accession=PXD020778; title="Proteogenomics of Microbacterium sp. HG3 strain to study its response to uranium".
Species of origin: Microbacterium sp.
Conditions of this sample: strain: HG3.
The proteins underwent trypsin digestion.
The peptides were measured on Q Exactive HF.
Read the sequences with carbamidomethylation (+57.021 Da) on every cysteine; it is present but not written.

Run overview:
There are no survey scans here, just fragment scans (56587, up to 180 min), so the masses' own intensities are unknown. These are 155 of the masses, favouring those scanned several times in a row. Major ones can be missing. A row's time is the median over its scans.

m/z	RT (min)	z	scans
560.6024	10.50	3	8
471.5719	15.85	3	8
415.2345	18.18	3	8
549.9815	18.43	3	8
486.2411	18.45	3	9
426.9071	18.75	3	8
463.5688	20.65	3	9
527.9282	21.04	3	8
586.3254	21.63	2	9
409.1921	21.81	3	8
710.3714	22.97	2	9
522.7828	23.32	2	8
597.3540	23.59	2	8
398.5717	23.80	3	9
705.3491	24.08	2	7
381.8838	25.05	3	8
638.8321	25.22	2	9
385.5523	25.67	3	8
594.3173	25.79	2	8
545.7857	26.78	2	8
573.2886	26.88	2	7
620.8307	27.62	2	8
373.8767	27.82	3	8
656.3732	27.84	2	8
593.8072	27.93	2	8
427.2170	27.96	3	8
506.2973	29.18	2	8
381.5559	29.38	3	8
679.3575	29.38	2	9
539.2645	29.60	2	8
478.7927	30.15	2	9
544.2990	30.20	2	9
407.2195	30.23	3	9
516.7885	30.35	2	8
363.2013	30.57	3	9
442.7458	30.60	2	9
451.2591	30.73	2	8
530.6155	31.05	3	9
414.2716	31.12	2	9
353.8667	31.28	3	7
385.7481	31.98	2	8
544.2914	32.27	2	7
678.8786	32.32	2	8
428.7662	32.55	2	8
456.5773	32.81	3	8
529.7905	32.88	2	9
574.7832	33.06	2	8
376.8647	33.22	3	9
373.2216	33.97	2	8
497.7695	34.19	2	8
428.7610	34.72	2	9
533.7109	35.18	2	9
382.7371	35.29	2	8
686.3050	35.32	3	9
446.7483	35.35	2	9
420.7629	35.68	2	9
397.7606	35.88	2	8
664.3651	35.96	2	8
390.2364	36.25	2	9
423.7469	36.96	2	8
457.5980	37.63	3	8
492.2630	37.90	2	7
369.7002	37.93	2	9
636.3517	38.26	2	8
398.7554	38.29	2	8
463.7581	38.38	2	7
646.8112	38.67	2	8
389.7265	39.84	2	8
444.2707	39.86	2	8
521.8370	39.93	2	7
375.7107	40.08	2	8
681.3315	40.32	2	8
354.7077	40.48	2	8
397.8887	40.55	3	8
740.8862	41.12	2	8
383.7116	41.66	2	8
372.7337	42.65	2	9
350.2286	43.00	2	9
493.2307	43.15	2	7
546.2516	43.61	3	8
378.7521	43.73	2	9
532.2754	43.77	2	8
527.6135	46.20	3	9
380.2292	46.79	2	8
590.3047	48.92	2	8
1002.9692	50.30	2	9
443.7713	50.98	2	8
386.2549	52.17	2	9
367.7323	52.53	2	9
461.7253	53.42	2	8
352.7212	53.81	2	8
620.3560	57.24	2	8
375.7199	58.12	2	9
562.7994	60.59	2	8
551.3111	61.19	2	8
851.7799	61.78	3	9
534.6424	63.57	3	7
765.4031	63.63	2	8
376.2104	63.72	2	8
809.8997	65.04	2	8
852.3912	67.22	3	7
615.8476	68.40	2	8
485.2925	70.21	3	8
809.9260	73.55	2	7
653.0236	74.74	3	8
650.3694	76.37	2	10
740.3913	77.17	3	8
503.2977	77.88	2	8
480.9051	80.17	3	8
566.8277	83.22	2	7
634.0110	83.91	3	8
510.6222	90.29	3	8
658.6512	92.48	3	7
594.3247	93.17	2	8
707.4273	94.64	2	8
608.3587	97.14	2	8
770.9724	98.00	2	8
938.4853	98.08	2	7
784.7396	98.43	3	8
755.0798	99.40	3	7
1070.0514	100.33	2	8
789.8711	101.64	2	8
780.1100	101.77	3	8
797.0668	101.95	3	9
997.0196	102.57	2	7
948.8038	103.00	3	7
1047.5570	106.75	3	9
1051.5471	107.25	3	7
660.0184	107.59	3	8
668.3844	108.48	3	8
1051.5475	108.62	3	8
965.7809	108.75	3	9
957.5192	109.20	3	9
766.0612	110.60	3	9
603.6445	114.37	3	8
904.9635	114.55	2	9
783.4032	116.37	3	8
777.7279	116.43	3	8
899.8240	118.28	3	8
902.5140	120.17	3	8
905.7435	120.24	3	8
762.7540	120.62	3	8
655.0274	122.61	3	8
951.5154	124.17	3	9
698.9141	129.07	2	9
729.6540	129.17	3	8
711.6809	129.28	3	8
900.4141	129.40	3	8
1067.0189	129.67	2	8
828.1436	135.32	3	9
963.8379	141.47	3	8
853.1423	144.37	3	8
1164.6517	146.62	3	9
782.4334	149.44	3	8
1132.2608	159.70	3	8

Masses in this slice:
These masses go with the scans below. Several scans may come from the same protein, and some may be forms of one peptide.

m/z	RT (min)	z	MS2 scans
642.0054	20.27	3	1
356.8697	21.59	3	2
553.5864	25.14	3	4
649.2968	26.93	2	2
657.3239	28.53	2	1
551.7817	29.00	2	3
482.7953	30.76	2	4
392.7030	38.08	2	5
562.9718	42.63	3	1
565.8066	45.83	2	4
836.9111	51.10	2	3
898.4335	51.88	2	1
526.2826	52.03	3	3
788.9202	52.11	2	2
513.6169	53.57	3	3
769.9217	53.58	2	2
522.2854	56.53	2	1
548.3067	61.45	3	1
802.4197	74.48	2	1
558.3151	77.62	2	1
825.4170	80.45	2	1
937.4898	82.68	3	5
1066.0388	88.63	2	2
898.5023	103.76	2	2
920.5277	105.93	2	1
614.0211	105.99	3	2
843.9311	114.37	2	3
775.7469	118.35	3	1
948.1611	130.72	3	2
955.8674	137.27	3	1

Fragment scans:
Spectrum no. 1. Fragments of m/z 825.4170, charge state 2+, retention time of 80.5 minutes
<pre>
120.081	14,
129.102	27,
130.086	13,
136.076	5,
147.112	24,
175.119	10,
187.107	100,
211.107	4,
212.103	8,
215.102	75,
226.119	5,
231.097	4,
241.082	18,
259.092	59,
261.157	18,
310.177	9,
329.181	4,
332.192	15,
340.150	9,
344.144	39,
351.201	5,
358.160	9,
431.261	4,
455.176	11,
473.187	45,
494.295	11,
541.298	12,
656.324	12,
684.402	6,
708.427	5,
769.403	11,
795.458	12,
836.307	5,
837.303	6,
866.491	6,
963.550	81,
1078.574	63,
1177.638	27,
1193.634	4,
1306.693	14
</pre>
Proposed sequence: DVEEVDPASTLALYK
Certainty: confident
Fragment matches: [(129.102, "y1-H2O"), (130.086, "y1-NH3"), (136.076, "imm. Y"), (147.112, "y1"), (187.107, "a2"), (215.102, "b2"), (231.097, "internal-EE-CO"), (241.082, "internal-EE-H2O"), (259.092, "internal-EE"), (310.177, "y2"), (340.150, "internal-VEE-H2O"), (344.144, "b3"), (358.160, "internal-VEE"), (455.176, "b4-H2O"), (473.187, "b4"), (494.295, "y4"), (541.298, "internal-PASTLA"), (708.427, "y6"), (795.458, "y7"), (866.491, "y8"), (963.550, "y9"), (1078.574, "y10"), (1177.638, "y11"), (1306.693, "y12")]

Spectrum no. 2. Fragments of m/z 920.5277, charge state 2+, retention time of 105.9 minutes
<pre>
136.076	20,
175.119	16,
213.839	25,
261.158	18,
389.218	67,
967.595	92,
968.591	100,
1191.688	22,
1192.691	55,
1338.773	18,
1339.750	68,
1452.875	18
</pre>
Proposed sequence: FLQLFSHPLEVIALGR
Certainty: probable
Fragment matches: [(175.119, "y1"), (261.158, "b2"), (389.218, "b3"), (967.595, "y9"), (968.591, "y9 M+1"), (1191.688, "y11"), (1338.773, "y12")]

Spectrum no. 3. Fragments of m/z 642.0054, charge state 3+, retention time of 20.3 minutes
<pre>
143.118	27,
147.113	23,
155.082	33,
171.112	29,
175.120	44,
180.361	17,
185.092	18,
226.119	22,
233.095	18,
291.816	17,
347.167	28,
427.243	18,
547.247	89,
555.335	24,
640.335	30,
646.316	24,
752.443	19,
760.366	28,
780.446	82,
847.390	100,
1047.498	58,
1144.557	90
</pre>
Proposed sequence: RGVNKPGAPSLSNVAEGDR
Certainty: confident
Fragment matches: [(143.118, "internal-VA-CO"), (155.082, "internal-PG"), (171.112, "internal-VA"), (175.120, "y1"), (185.092, "internal-PS"), (226.119, "internal-PGA"), (347.167, "y3"), (427.243, "b4"), (547.247, "y5"), (555.335, "b5"), (646.316, "y6"), (760.366, "y7"), (780.446, "b8"), (847.390, "y8"), (1047.498, "y10"), (1144.557, "y11")]

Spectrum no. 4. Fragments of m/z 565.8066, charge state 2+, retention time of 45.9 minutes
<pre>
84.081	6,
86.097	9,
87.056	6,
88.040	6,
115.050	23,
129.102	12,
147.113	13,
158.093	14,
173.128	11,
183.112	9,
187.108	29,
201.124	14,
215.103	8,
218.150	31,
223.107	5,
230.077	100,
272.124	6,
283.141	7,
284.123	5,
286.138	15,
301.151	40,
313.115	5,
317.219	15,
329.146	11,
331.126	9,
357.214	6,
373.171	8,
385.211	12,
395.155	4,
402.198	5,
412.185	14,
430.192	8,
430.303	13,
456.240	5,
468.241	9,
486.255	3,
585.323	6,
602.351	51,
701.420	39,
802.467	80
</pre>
Proposed sequence: GGDVTVGDLVAK
Certainty: confident
Fragment matches: [(84.081, "imm. K-NH3"), (86.097, "imm. L/I"), (87.056, "a2"), (88.040, "imm. D"), (115.050, "b2"), (129.102, "y1-H2O"), (147.113, "y1"), (187.108, "internal-DV-CO"), (201.124, "y2-NH3"), (215.103, "internal-DV"), (218.150, "y2"), (230.077, "b3"), (272.124, "internal-GDV"), (286.138, "internal-GDL"), (301.151, "a4"), (317.219, "y3"), (329.146, "b4"), (357.214, "internal-VTVG"), (373.171, "internal-GDVT"), (385.211, "internal-VGDL"), (402.198, "a5"), (412.185, "b5-H2O"), (430.192, "b5"), (430.303, "y4"), (585.323, "y6-NH3"), (602.351, "y6"), (701.420, "y7"), (802.467, "y8")]

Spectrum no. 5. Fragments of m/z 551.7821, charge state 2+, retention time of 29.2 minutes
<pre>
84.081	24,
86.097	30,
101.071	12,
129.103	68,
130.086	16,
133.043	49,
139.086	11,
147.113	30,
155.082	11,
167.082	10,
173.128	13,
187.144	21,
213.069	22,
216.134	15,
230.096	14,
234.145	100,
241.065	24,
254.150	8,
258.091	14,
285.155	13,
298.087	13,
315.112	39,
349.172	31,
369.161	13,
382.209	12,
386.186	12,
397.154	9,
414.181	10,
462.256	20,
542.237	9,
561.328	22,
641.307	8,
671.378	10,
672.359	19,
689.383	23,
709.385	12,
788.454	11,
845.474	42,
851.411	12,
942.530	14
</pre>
Proposed sequence: CPGVQVLDSK
Certainty: confident
Fragment matches: [(84.081, "imm. K-NH3"), (86.097, "imm. L/I"), (101.071, "imm. Q"), (129.103, "y1-H2O"), (130.086, "y1-NH3"), (133.043, "a1"), (147.113, "y1"), (155.082, "internal-PG"), (216.134, "y2-H2O"), (230.096, "a2"), (234.145, "y2"), (254.150, "internal-PGV"), (258.091, "b2"), (285.155, "internal-GVQ"), (315.112, "b3"), (349.172, "y3"), (382.209, "internal-PGVQ"), (386.186, "a4"), (414.181, "b4"), (462.256, "y4"), (542.237, "b5"), (561.328, "y5"), (641.307, "b6"), (671.378, "y6-H2O"), (672.359, "y6-NH3"), (689.383, "y6"), (788.454, "y7"), (845.474, "y8"), (851.411, "b8-H2O"), (942.530, "y9")]

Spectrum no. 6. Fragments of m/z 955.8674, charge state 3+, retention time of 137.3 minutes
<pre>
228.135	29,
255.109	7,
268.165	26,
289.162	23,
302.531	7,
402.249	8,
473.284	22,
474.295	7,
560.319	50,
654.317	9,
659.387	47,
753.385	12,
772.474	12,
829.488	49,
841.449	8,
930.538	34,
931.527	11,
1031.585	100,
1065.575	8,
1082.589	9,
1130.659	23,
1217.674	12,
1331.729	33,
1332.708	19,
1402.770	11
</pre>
Proposed sequence: no peptide assigned
Some peaks fit a peptide that may have been co-isolated: LNVGDTAVALGAPLGLANSVTTGIVSALNR, charge 3, m/z 955.53; its peaks: b2 228.135, y2 289.162, y4 473.284, y5 560.319, y6 659.387, y8 829.488, y9 930.538, y10 1031.585, b12 1082.589, y11 1130.659, y13 1331.729, y14 1402.770

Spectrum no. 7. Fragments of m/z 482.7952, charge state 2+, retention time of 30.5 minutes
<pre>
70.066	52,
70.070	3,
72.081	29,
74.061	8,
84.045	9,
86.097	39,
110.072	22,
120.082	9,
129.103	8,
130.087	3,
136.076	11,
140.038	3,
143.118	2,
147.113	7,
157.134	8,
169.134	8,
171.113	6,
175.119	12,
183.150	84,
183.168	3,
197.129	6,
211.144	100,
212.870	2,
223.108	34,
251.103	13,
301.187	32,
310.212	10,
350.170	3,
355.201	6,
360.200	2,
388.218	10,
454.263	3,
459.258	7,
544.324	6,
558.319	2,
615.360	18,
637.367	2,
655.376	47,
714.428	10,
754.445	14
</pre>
Proposed sequence: PIVPVASPGK
Certainty: confident
Fragment matches: [(70.066, "imm. P"), (72.081, "imm. V"), (86.097, "imm. L/I"), (129.103, "y1-H2O"), (130.087, "y1-NH3"), (143.118, "internal-VA-CO"), (147.113, "y1"), (169.134, "internal-VP-CO"), (171.113, "internal-VA"), (183.150, "a2"), (197.129, "internal-VP"), (211.144, "b2"), (301.187, "y3"), (310.212, "b3"), (388.218, "y4"), (459.258, "y5"), (558.319, "y6"), (637.367, "y7-H2O"), (655.376, "y7"), (754.445, "y8")]

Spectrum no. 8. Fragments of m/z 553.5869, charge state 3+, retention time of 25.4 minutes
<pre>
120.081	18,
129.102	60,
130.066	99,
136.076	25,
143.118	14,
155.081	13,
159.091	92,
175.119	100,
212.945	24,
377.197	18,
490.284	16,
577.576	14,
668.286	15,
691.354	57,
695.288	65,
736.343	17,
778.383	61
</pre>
Proposed sequence: NRDHGDWSSNIAMR
Certainty: probable
Fragment matches: [(159.091, "imm. W"), (175.119, "y1"), (377.197, "y3"), (490.284, "y4"), (668.286, "b12-H2O++"), (691.354, "y6"), (695.288, "b6"), (778.383, "y7")]

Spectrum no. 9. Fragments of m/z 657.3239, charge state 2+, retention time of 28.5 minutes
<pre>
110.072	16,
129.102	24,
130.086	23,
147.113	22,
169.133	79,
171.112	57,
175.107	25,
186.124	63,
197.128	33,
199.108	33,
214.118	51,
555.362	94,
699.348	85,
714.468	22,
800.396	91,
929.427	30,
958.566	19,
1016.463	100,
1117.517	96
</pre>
Proposed sequence: VPTSETPYTYR
Certainty: confident
Fragment matches: [(169.133, "a2"), (171.112, "internal-PT-CO"), (197.128, "b2"), (199.108, "internal-PT"), (699.348, "y5"), (800.396, "y6"), (929.427, "y7"), (1016.463, "y8"), (1117.517, "y9")]

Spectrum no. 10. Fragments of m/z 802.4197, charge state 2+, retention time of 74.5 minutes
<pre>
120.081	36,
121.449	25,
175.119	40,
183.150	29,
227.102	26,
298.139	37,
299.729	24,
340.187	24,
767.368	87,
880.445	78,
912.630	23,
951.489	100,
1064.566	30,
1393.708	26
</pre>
Proposed sequence: LPEAELALAATGYER
Certainty: confident
Fragment matches: [(175.119, "y1"), (183.150, "a2"), (227.102, "internal-PE"), (298.139, "internal-PEA"), (340.187, "b3"), (767.368, "y7"), (880.445, "y8"), (951.489, "y9"), (1064.566, "y10"), (1393.708, "y13")]

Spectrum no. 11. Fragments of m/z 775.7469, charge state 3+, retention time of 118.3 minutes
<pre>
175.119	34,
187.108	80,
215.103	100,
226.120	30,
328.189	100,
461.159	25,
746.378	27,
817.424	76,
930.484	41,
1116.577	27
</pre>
Proposed sequence: DVIILNDAVGGAAWLANESLQR
Certainty: probable
Fragment matches: [(175.119, "y1"), (187.108, "a2"), (215.103, "b2"), (328.189, "b3"), (746.378, "y6"), (817.424, "y7"), (930.484, "y8"), (1116.577, "y9")]

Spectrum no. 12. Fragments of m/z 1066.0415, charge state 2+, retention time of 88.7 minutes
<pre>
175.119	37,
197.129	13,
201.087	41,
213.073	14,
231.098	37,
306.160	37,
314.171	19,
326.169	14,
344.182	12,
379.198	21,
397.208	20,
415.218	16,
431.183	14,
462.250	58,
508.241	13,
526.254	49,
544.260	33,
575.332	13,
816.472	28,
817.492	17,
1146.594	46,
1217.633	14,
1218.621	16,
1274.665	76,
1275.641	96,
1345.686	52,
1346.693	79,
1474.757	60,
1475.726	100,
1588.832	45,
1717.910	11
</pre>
Proposed sequence: EALTEIEAGATNDQLLGVMR
Certainty: confident
Fragment matches: [(175.119, "y1"), (201.087, "b2"), (231.098, "internal-TE"), (306.160, "y2"), (314.171, "b3"), (326.169, "internal-LTE-H2O"), (344.182, "internal-LTE"), (397.208, "b4-H2O"), (415.218, "b4"), (462.250, "y4"), (526.254, "b5-H2O"), (544.260, "b5"), (575.332, "y5"), (816.472, "y7"), (1146.594, "y10"), (1217.633, "y11"), (1274.665, "y12"), (1345.686, "y13"), (1346.693, "y13 M+1")]

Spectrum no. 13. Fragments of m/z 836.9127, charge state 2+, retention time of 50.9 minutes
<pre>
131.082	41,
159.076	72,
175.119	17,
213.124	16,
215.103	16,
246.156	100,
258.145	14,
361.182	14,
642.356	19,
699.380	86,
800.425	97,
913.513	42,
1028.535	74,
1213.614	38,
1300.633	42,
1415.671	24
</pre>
Proposed sequence: SAVDSGQDLTGPLADAR
Certainty: confident
Fragment matches: [(131.082, "a2"), (159.076, "b2"), (175.119, "y1"), (215.103, "internal-VD"), (246.156, "y2"), (258.145, "b3"), (361.182, "y3"), (642.356, "y6"), (699.380, "y7"), (800.425, "y8"), (913.513, "y9"), (1028.535, "y10"), (1213.614, "y12"), (1415.671, "y14")]

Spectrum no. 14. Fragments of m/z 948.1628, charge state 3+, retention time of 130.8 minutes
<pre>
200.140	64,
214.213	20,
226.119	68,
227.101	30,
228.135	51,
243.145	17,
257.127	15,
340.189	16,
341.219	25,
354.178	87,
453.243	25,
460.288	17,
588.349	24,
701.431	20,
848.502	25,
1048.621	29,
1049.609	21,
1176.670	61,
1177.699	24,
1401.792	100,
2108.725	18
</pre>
Proposed sequence: NLLDEMLGDPELTPQQVTFLQATIR
Certainty: probable
Fragment matches: [(200.140, "a2"), (226.119, "internal-PQ"), (227.101, "internal-PE"), (228.135, "b2"), (257.127, "internal-QQ"), (340.189, "internal-PEL"), (341.219, "b3"), (354.178, "internal-PQQ"), (453.243, "internal-PQQV"), (460.288, "y4"), (588.349, "y5"), (701.431, "y6"), (848.502, "y7"), (1048.621, "y9"), (1176.670, "y10"), (1401.792, "y12")]

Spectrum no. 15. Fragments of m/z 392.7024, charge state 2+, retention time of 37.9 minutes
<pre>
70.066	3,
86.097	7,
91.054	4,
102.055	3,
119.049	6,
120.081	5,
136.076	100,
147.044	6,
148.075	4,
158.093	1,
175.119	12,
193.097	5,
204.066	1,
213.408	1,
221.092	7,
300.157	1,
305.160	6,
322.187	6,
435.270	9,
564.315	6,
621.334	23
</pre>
Proposed sequence: unassigned

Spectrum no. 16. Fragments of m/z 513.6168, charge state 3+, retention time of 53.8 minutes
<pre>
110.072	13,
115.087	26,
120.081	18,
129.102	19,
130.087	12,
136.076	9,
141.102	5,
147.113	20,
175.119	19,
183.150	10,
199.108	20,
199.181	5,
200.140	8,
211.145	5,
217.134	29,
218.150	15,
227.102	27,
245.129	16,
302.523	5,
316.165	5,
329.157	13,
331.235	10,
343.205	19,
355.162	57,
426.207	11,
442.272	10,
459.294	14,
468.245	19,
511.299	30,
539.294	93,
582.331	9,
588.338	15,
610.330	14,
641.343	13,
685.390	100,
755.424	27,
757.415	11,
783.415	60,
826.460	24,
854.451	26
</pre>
Proposed sequence: GDRPLPFAPEQLAK
Certainty: confident
Fragment matches: [(120.081, "imm. F"), (129.102, "y1-H2O"), (130.087, "y1-NH3"), (147.113, "y1"), (183.150, "internal-PL-CO"), (199.108, "internal-PE-CO"), (200.140, "y2-H2O"), (211.145, "internal-PL"), (217.134, "internal-PF-CO"), (218.150, "y2"), (227.102, "internal-PE"), (245.129, "internal-PF"), (316.165, "internal-PFA"), (329.157, "b3"), (331.235, "y3"), (355.162, "internal-PEQ"), (426.207, "b4"), (442.272, "y4-NH3"), (459.294, "y4"), (468.245, "internal-PEQL"), (511.299, "a5"), (539.294, "b5"), (588.338, "y5"), (685.390, "y6"), (755.424, "a7"), (783.415, "b7"), (826.460, "a8"), (854.451, "b8")]

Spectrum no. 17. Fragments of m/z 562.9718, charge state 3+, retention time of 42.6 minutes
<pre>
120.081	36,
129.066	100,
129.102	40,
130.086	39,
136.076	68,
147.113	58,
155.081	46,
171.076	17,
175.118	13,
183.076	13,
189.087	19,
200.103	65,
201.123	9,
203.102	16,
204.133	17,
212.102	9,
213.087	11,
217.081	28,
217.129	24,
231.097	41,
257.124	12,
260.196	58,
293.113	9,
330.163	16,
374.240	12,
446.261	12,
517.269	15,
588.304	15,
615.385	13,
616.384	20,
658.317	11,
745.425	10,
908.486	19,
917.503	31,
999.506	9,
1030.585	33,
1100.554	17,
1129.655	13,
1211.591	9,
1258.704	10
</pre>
Proposed sequence: AGAQTEVLSIRDGEIK
Certainty: confident
Fragment matches: [(129.066, "b2"), (129.102, "y1-H2O"), (130.086, "y1-NH3"), (147.113, "y1"), (200.103, "b3"), (201.123, "internal-LS"), (203.102, "internal-TE-CO"), (213.087, "internal-TE-H2O"), (231.097, "internal-TE"), (257.124, "internal-GAQ"), (260.196, "y2"), (330.163, "internal-TEV"), (446.261, "y4"), (917.503, "y8"), (1030.585, "y9"), (1129.655, "y10"), (1258.704, "y11")]

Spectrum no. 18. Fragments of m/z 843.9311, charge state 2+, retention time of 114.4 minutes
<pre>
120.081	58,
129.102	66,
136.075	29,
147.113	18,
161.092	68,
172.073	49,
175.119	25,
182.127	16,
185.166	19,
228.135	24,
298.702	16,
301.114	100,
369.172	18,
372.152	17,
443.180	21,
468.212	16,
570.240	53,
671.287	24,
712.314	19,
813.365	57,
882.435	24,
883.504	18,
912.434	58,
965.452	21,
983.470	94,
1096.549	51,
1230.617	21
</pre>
Proposed sequence: unidentified

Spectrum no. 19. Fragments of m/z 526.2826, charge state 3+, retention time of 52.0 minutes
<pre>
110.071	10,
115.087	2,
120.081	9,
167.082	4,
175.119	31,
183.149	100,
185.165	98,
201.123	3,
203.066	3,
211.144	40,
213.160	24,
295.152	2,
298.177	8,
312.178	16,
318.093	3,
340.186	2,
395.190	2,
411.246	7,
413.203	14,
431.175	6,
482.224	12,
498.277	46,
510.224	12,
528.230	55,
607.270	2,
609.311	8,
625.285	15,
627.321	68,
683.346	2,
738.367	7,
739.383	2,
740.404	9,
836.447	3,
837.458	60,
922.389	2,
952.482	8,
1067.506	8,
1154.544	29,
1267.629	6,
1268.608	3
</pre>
Proposed sequence: VIPLSDDPIESVHR
Certainty: confident
Fragment matches: [(110.071, "imm. H"), (175.119, "y1"), (183.149, "internal-IP-CO"), (185.165, "a2"), (201.123, "internal-LS"), (203.066, "internal-SD"), (211.144, "internal-IP"), (213.160, "b2"), (295.152, "y2-NH3"), (298.177, "internal-PLS"), (312.178, "y2"), (318.093, "internal-SDD"), (340.186, "internal-PIE"), (411.246, "y3"), (413.203, "internal-PLSD"), (431.175, "internal-LSDD"), (498.277, "y4"), (528.230, "internal-PLSDD"), (609.311, "y5-H2O"), (625.285, "internal-PLSDDP"), (627.321, "y5"), (739.383, "y13++"), (740.404, "y6"), (837.458, "y7"), (952.482, "y8"), (1067.506, "y9"), (1154.544, "y10"), (1267.629, "y11")]

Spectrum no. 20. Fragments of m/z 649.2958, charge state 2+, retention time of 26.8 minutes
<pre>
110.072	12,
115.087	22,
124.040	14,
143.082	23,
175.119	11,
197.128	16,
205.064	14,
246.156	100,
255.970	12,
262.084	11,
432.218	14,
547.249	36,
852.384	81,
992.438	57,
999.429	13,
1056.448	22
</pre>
Proposed sequence: AAVGM(+15.99)GFTDADAR
Certainty: confident
Fragment matches: [(115.087, "a2"), (143.082, "b2"), (175.119, "y1"), (205.064, "internal-GM(+15.99)"), (246.156, "y2"), (262.084, "internal-GM(+15.99)G"), (432.218, "y4"), (547.249, "y5"), (852.384, "y8"), (992.438, "y10-CH4SO"), (999.429, "y9"), (1056.448, "y10")]

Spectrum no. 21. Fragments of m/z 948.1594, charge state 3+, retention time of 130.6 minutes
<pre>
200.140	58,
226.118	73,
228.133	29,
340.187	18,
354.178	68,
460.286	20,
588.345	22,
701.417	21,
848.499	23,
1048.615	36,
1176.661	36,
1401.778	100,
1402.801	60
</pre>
Same precursor as scan 14 and at about the same time. Shared peaks include scan 14's b2, y4, y5, y6, y7, y9, y10 and y12.
Proposed sequence: NLLDEMLGDPELTPQQVTFLQATIR
Certainty: probable
Fragment matches: [(200.140, "a2"), (226.118, "internal-PQ"), (228.133, "b2"), (340.187, "internal-PEL"), (354.178, "internal-PQQ"), (460.286, "y4"), (588.345, "y5"), (701.417, "y6"), (848.499, "y7"), (1048.615, "y9"), (1176.661, "y10"), (1401.778, "y12")]

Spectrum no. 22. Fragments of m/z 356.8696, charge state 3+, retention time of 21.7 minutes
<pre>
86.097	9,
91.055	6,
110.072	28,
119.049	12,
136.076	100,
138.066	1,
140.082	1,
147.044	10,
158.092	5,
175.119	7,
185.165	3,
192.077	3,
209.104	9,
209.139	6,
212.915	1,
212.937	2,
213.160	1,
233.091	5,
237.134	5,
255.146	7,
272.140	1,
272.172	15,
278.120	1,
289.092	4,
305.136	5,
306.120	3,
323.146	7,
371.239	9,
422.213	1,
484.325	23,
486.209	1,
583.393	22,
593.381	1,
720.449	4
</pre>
Proposed sequence: YNAHVIVPR
Certainty: confident
Fragment matches: [(86.097, "imm. L/I"), (110.072, "imm. H"), (136.076, "imm. Y"), (158.092, "y1-NH3"), (175.119, "y1"), (185.165, "internal-VI-CO"), (209.104, "internal-AH"), (209.139, "internal-HV-CO"), (213.160, "internal-VI"), (237.134, "internal-HV"), (255.146, "y2-NH3"), (272.172, "y2"), (323.146, "internal-NAH"), (371.239, "y3"), (422.213, "internal-NAHV"), (484.325, "y4"), (486.209, "b4"), (583.393, "y5"), (720.449, "y6")]

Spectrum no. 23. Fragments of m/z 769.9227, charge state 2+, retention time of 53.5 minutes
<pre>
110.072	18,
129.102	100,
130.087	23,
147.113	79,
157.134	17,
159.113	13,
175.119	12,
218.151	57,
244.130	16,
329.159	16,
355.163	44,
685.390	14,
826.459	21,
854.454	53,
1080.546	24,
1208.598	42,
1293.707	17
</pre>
Same neutral mass as scan 16, in a different charge state and at about the same time. Recurring here: that scan's b3, b8, y1, y2 and y6.
Proposed sequence: GDRPLPFAPEQLAK
Certainty: probable
Fragment matches: [(129.102, "y1-H2O"), (130.087, "y1-NH3"), (147.113, "y1"), (218.151, "y2"), (329.159, "b3"), (355.163, "internal-PEQ"), (685.390, "y6"), (826.459, "a8"), (854.454, "b8"), (1080.546, "b10"), (1208.598, "b11")]

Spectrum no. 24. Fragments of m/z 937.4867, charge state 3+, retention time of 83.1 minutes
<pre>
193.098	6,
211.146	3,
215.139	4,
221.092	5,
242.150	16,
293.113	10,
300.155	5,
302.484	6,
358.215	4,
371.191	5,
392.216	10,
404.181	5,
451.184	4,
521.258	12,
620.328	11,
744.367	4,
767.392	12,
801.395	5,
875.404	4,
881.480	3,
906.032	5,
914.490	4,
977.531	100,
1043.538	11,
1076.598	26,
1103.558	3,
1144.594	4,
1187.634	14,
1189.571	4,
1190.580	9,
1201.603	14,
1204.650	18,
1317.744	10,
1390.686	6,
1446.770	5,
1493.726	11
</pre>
Proposed sequence: SSAGTKPATLETGYEIQVPLFVESGTK
Certainty: confident
Fragment matches: [(193.098, "internal-GY-CO"), (211.146, "internal-PL"), (215.139, "internal-TL"), (221.092, "internal-GY"), (242.150, "internal-IQ"), (293.113, "internal-YE"), (358.215, "internal-PLF"), (371.191, "internal-EIQ"), (392.216, "y4"), (404.181, "b5"), (451.184, "internal-ETGY"), (521.258, "y5"), (620.328, "y6"), (767.392, "y7"), (801.395, "b9"), (914.490, "b10"), (977.531, "y9"), (1043.538, "b11"), (1076.598, "y10"), (1144.594, "b12"), (1187.634, "y11-NH3"), (1201.603, "b13"), (1204.650, "y11"), (1317.744, "y12"), (1446.770, "y13"), (1493.726, "b15")]

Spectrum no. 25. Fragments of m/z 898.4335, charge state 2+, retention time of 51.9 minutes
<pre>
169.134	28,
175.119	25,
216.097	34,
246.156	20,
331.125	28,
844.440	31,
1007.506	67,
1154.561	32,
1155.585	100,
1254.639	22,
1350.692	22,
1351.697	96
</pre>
Proposed sequence: TNDNPVFYVQYAHAR at M+1
Certainty: confident
Fragment matches: [(175.119, "y1"), (216.097, "b2"), (246.156, "y2"), (331.125, "b3"), (844.440, "y7"), (1007.506, "y8"), (1154.561, "y9"), (1350.692, "y11"), (1351.697, "y11 M+1")]

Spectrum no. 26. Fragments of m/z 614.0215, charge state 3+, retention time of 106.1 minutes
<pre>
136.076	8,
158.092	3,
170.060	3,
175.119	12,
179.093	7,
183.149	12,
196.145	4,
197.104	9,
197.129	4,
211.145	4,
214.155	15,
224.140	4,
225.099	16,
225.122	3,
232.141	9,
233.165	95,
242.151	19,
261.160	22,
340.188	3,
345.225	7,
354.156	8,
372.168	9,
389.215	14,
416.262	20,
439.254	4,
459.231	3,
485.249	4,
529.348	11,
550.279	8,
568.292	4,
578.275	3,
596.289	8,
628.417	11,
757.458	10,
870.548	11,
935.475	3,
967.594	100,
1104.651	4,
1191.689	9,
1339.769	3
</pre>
Same neutral mass as scan 2, in a different charge state and at about the same time. The peaks in common include that scan's b2, b3, y1, y9 and y11.
Proposed sequence: FLQLFSHPLEVIALGR
Certainty: confident
Fragment matches: [(158.092, "y1-NH3"), (175.119, "y1"), (183.149, "internal-PL-CO"), (197.104, "internal-SH-CO"), (211.145, "internal-PL"), (214.155, "internal-LQ-CO"), (225.099, "internal-SH"), (232.141, "y2"), (233.165, "a2"), (242.151, "internal-LQ"), (261.160, "b2"), (340.188, "internal-PLE"), (345.225, "y3"), (354.156, "internal-FSH-H2O"), (372.168, "internal-FSH"), (389.215, "b3"), (416.262, "y4"), (439.254, "internal-PLEV"), (485.249, "internal-LFSH"), (529.348, "y5"), (628.417, "y6"), (757.458, "y7"), (870.548, "y8"), (967.594, "y9"), (1104.651, "y10"), (1191.689, "y11")]

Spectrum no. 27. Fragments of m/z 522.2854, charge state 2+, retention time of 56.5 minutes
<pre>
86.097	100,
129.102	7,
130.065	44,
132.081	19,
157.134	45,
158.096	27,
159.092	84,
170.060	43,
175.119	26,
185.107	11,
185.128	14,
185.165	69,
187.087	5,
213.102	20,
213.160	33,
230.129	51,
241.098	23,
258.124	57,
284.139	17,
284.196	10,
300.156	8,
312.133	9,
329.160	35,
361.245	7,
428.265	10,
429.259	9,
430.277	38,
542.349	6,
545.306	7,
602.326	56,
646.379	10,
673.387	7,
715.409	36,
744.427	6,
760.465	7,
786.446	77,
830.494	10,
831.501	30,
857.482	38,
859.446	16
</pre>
Proposed sequence: WAALGDAIAR
Certainty: likely
Competing matches: WAALGDALAR (unlikely)
Fragment matches (first sequence): [(86.097, "imm. L/I"), (157.134, "internal-AL-CO"), (159.092, "imm. W"), (175.119, "y1"), (185.128, "internal-AL"), (230.129, "a2"), (258.124, "b2"), (300.156, "internal-DAI"), (329.160, "b3"), (430.277, "y4"), (545.306, "y5"), (602.326, "y6"), (715.409, "y7"), (786.446, "y8"), (857.482, "y9")]
Likely co-fragmented peptide: LVALGVETIK, charge 2, m/z 521.83; its peaks: b2 213.160, b3 284.196, y3 361.245, y6 646.379, y8 830.494

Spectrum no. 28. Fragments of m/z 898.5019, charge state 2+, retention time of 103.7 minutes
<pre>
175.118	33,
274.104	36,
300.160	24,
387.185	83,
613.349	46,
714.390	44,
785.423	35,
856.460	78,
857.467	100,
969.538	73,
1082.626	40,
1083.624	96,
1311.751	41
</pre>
Proposed sequence: SGELVDILIAATPAAAQR
Certainty: probable
Fragment matches: [(175.118, "y1"), (274.104, "b3"), (387.185, "b4"), (613.349, "y6"), (714.390, "y7"), (785.423, "y8"), (856.460, "y9"), (969.538, "y10"), (1082.626, "b11")]

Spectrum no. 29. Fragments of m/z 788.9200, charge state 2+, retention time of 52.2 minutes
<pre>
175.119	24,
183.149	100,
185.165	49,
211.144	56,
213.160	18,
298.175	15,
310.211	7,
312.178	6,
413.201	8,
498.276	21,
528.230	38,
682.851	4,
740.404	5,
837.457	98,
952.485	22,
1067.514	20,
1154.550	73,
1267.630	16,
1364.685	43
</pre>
The same neutral mass as scan 19, in a different charge state and at about the same time. Recurring here: that scan's y2, y4, y6, y7, y8, y9, y10 and y11.
Proposed sequence: VIPLSDDPIESVHR
Certainty: confident
Fragment matches: [(175.119, "y1"), (183.149, "internal-IP-CO"), (185.165, "a2"), (211.144, "internal-IP"), (213.160, "b2"), (298.175, "internal-PLS"), (310.211, "b3"), (312.178, "y2"), (413.201, "internal-PLSD"), (498.276, "y4"), (528.230, "internal-PLSDD"), (682.851, "y12++"), (740.404, "y6"), (837.457, "y7"), (952.485, "y8"), (1067.514, "y9"), (1154.550, "y10"), (1267.630, "y11"), (1364.685, "y12")]

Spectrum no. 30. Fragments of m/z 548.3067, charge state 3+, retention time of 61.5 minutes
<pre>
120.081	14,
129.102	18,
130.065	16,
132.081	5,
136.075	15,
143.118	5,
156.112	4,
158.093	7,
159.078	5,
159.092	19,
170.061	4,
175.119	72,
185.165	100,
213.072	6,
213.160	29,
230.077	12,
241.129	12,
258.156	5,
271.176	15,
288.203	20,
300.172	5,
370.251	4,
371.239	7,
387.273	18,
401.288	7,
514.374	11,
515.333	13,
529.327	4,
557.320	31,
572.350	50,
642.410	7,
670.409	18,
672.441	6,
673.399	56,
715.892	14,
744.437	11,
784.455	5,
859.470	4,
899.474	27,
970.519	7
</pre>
Proposed sequence: TRLWLNDATGQVLR
Certainty: confident
Fragment matches: [(158.093, "y1-NH3"), (159.078, "internal-TG"), (159.092, "imm. W"), (175.119, "y1"), (185.165, "internal-VL-CO"), (213.160, "internal-VL"), (230.077, "internal-ND"), (241.129, "b2-NH3"), (258.156, "b2"), (271.176, "y2-NH3"), (288.203, "y2"), (300.172, "internal-LW"), (370.251, "y3-NH3"), (371.239, "b3"), (387.273, "y3"), (515.333, "y4"), (529.327, "a4"), (557.320, "b4"), (572.350, "y5"), (642.410, "a5"), (670.409, "b5"), (673.399, "y6"), (744.437, "y7"), (784.455, "b6"), (859.470, "y8"), (899.474, "b7"), (970.519, "b8")]

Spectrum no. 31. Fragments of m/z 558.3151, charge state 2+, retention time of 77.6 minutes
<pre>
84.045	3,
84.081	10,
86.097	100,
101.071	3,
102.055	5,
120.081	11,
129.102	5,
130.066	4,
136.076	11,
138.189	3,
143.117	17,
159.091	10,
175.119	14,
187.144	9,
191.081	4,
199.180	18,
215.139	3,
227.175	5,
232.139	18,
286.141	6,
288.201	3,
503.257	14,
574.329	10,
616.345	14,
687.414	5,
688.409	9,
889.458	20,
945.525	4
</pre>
Proposed sequence: ILSWLGVDGR
Certainty: confident
Fragment matches: [(86.097, "imm. L/I"), (159.091, "imm. W"), (175.119, "y1"), (199.180, "a2"), (227.175, "b2"), (232.139, "y2"), (503.257, "y5"), (616.345, "y6"), (889.458, "y8")]

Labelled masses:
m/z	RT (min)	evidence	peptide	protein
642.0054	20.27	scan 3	RGVNKPGAPSLSNVAEGDR	a variant or close relative of Fibronectin type III (A0A4Y4B7G3)
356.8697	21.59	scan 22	YNAHVIVPR	-
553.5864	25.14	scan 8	NRDHGDWSSNIAMR	argS
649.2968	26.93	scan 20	AAVGM(+15.99)GFTDADAR	-
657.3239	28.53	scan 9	VPTSETPYTYR	Fibronectin type III (A0A4Y4B7G3)
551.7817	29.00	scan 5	CPGVQVLDSK	-
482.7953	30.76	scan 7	PIVPVASPGK	-
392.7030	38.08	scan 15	no label	-
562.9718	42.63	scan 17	AGAQTEVLSIRDGEIK	-
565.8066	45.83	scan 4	GGDVTVGDLVAK	-
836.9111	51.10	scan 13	SAVDSGQDLTGPLADAR	-
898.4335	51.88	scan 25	TNDNPVFYVQYAHAR at M+1	argS
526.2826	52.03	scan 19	VIPLSDDPIESVHR	argS
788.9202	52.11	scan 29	VIPLSDDPIESVHR	argS
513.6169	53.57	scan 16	GDRPLPFAPEQLAK	SseB family protein (A0AAJ5VD23)
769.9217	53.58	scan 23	GDRPLPFAPEQLAK	SseB family protein (A0AAJ5VD23)
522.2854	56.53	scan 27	WAALGDAIAR (I or L uncertain)	a variant or close relative of argS
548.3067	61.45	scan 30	TRLWLNDATGQVLR	argS
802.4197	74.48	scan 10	LPEAELALAATGYER	-
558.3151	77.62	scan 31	ILSWLGVDGR	-
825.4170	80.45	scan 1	DVEEVDPASTLALYK	-
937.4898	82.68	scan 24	SSAGTKPATLETGYEIQVPLFVESGTK	-
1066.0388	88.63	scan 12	EALTEIEAGATNDQLLGVMR	SseB family protein (A0AAJ5VD23)
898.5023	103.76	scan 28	SGELVDILIAATPAAAQR	-
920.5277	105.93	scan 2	FLQLFSHPLEVIALGR	SseB family protein (A0AAJ5VD23)
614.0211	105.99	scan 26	FLQLFSHPLEVIALGR	SseB family protein (A0AAJ5VD23)
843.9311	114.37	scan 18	no label	-
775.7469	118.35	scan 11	DVIILNDAVGGAAWLANESLQR	Fibronectin type III (A0A4Y4B7G3)
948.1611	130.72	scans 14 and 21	NLLDEMLGDPELTPQQVTFLQATIR	-
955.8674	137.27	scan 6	no label	-

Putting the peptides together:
- Scans 2, 12, 16, 23 and 26: 3 peptides of SseB family protein (PWF71_04705, A0AAJ5VD23, Microbacterium maritypicum). These scans cover residues 133-152 and 317-346 of its 385 residues.
- Scans 3, 9 and 11: 3 peptides of Fibronectin type III (MLI01_16140, A0A4Y4B7G3, Microbacterium maritypicum) or of its close relatives.
- Scans 8, 19, 25, 27, 29 and 30: 5 peptides of Arginine--tRNA ligase (argS, A0AAD3X4N5, Microbacterium maritypicum) or of its close relatives.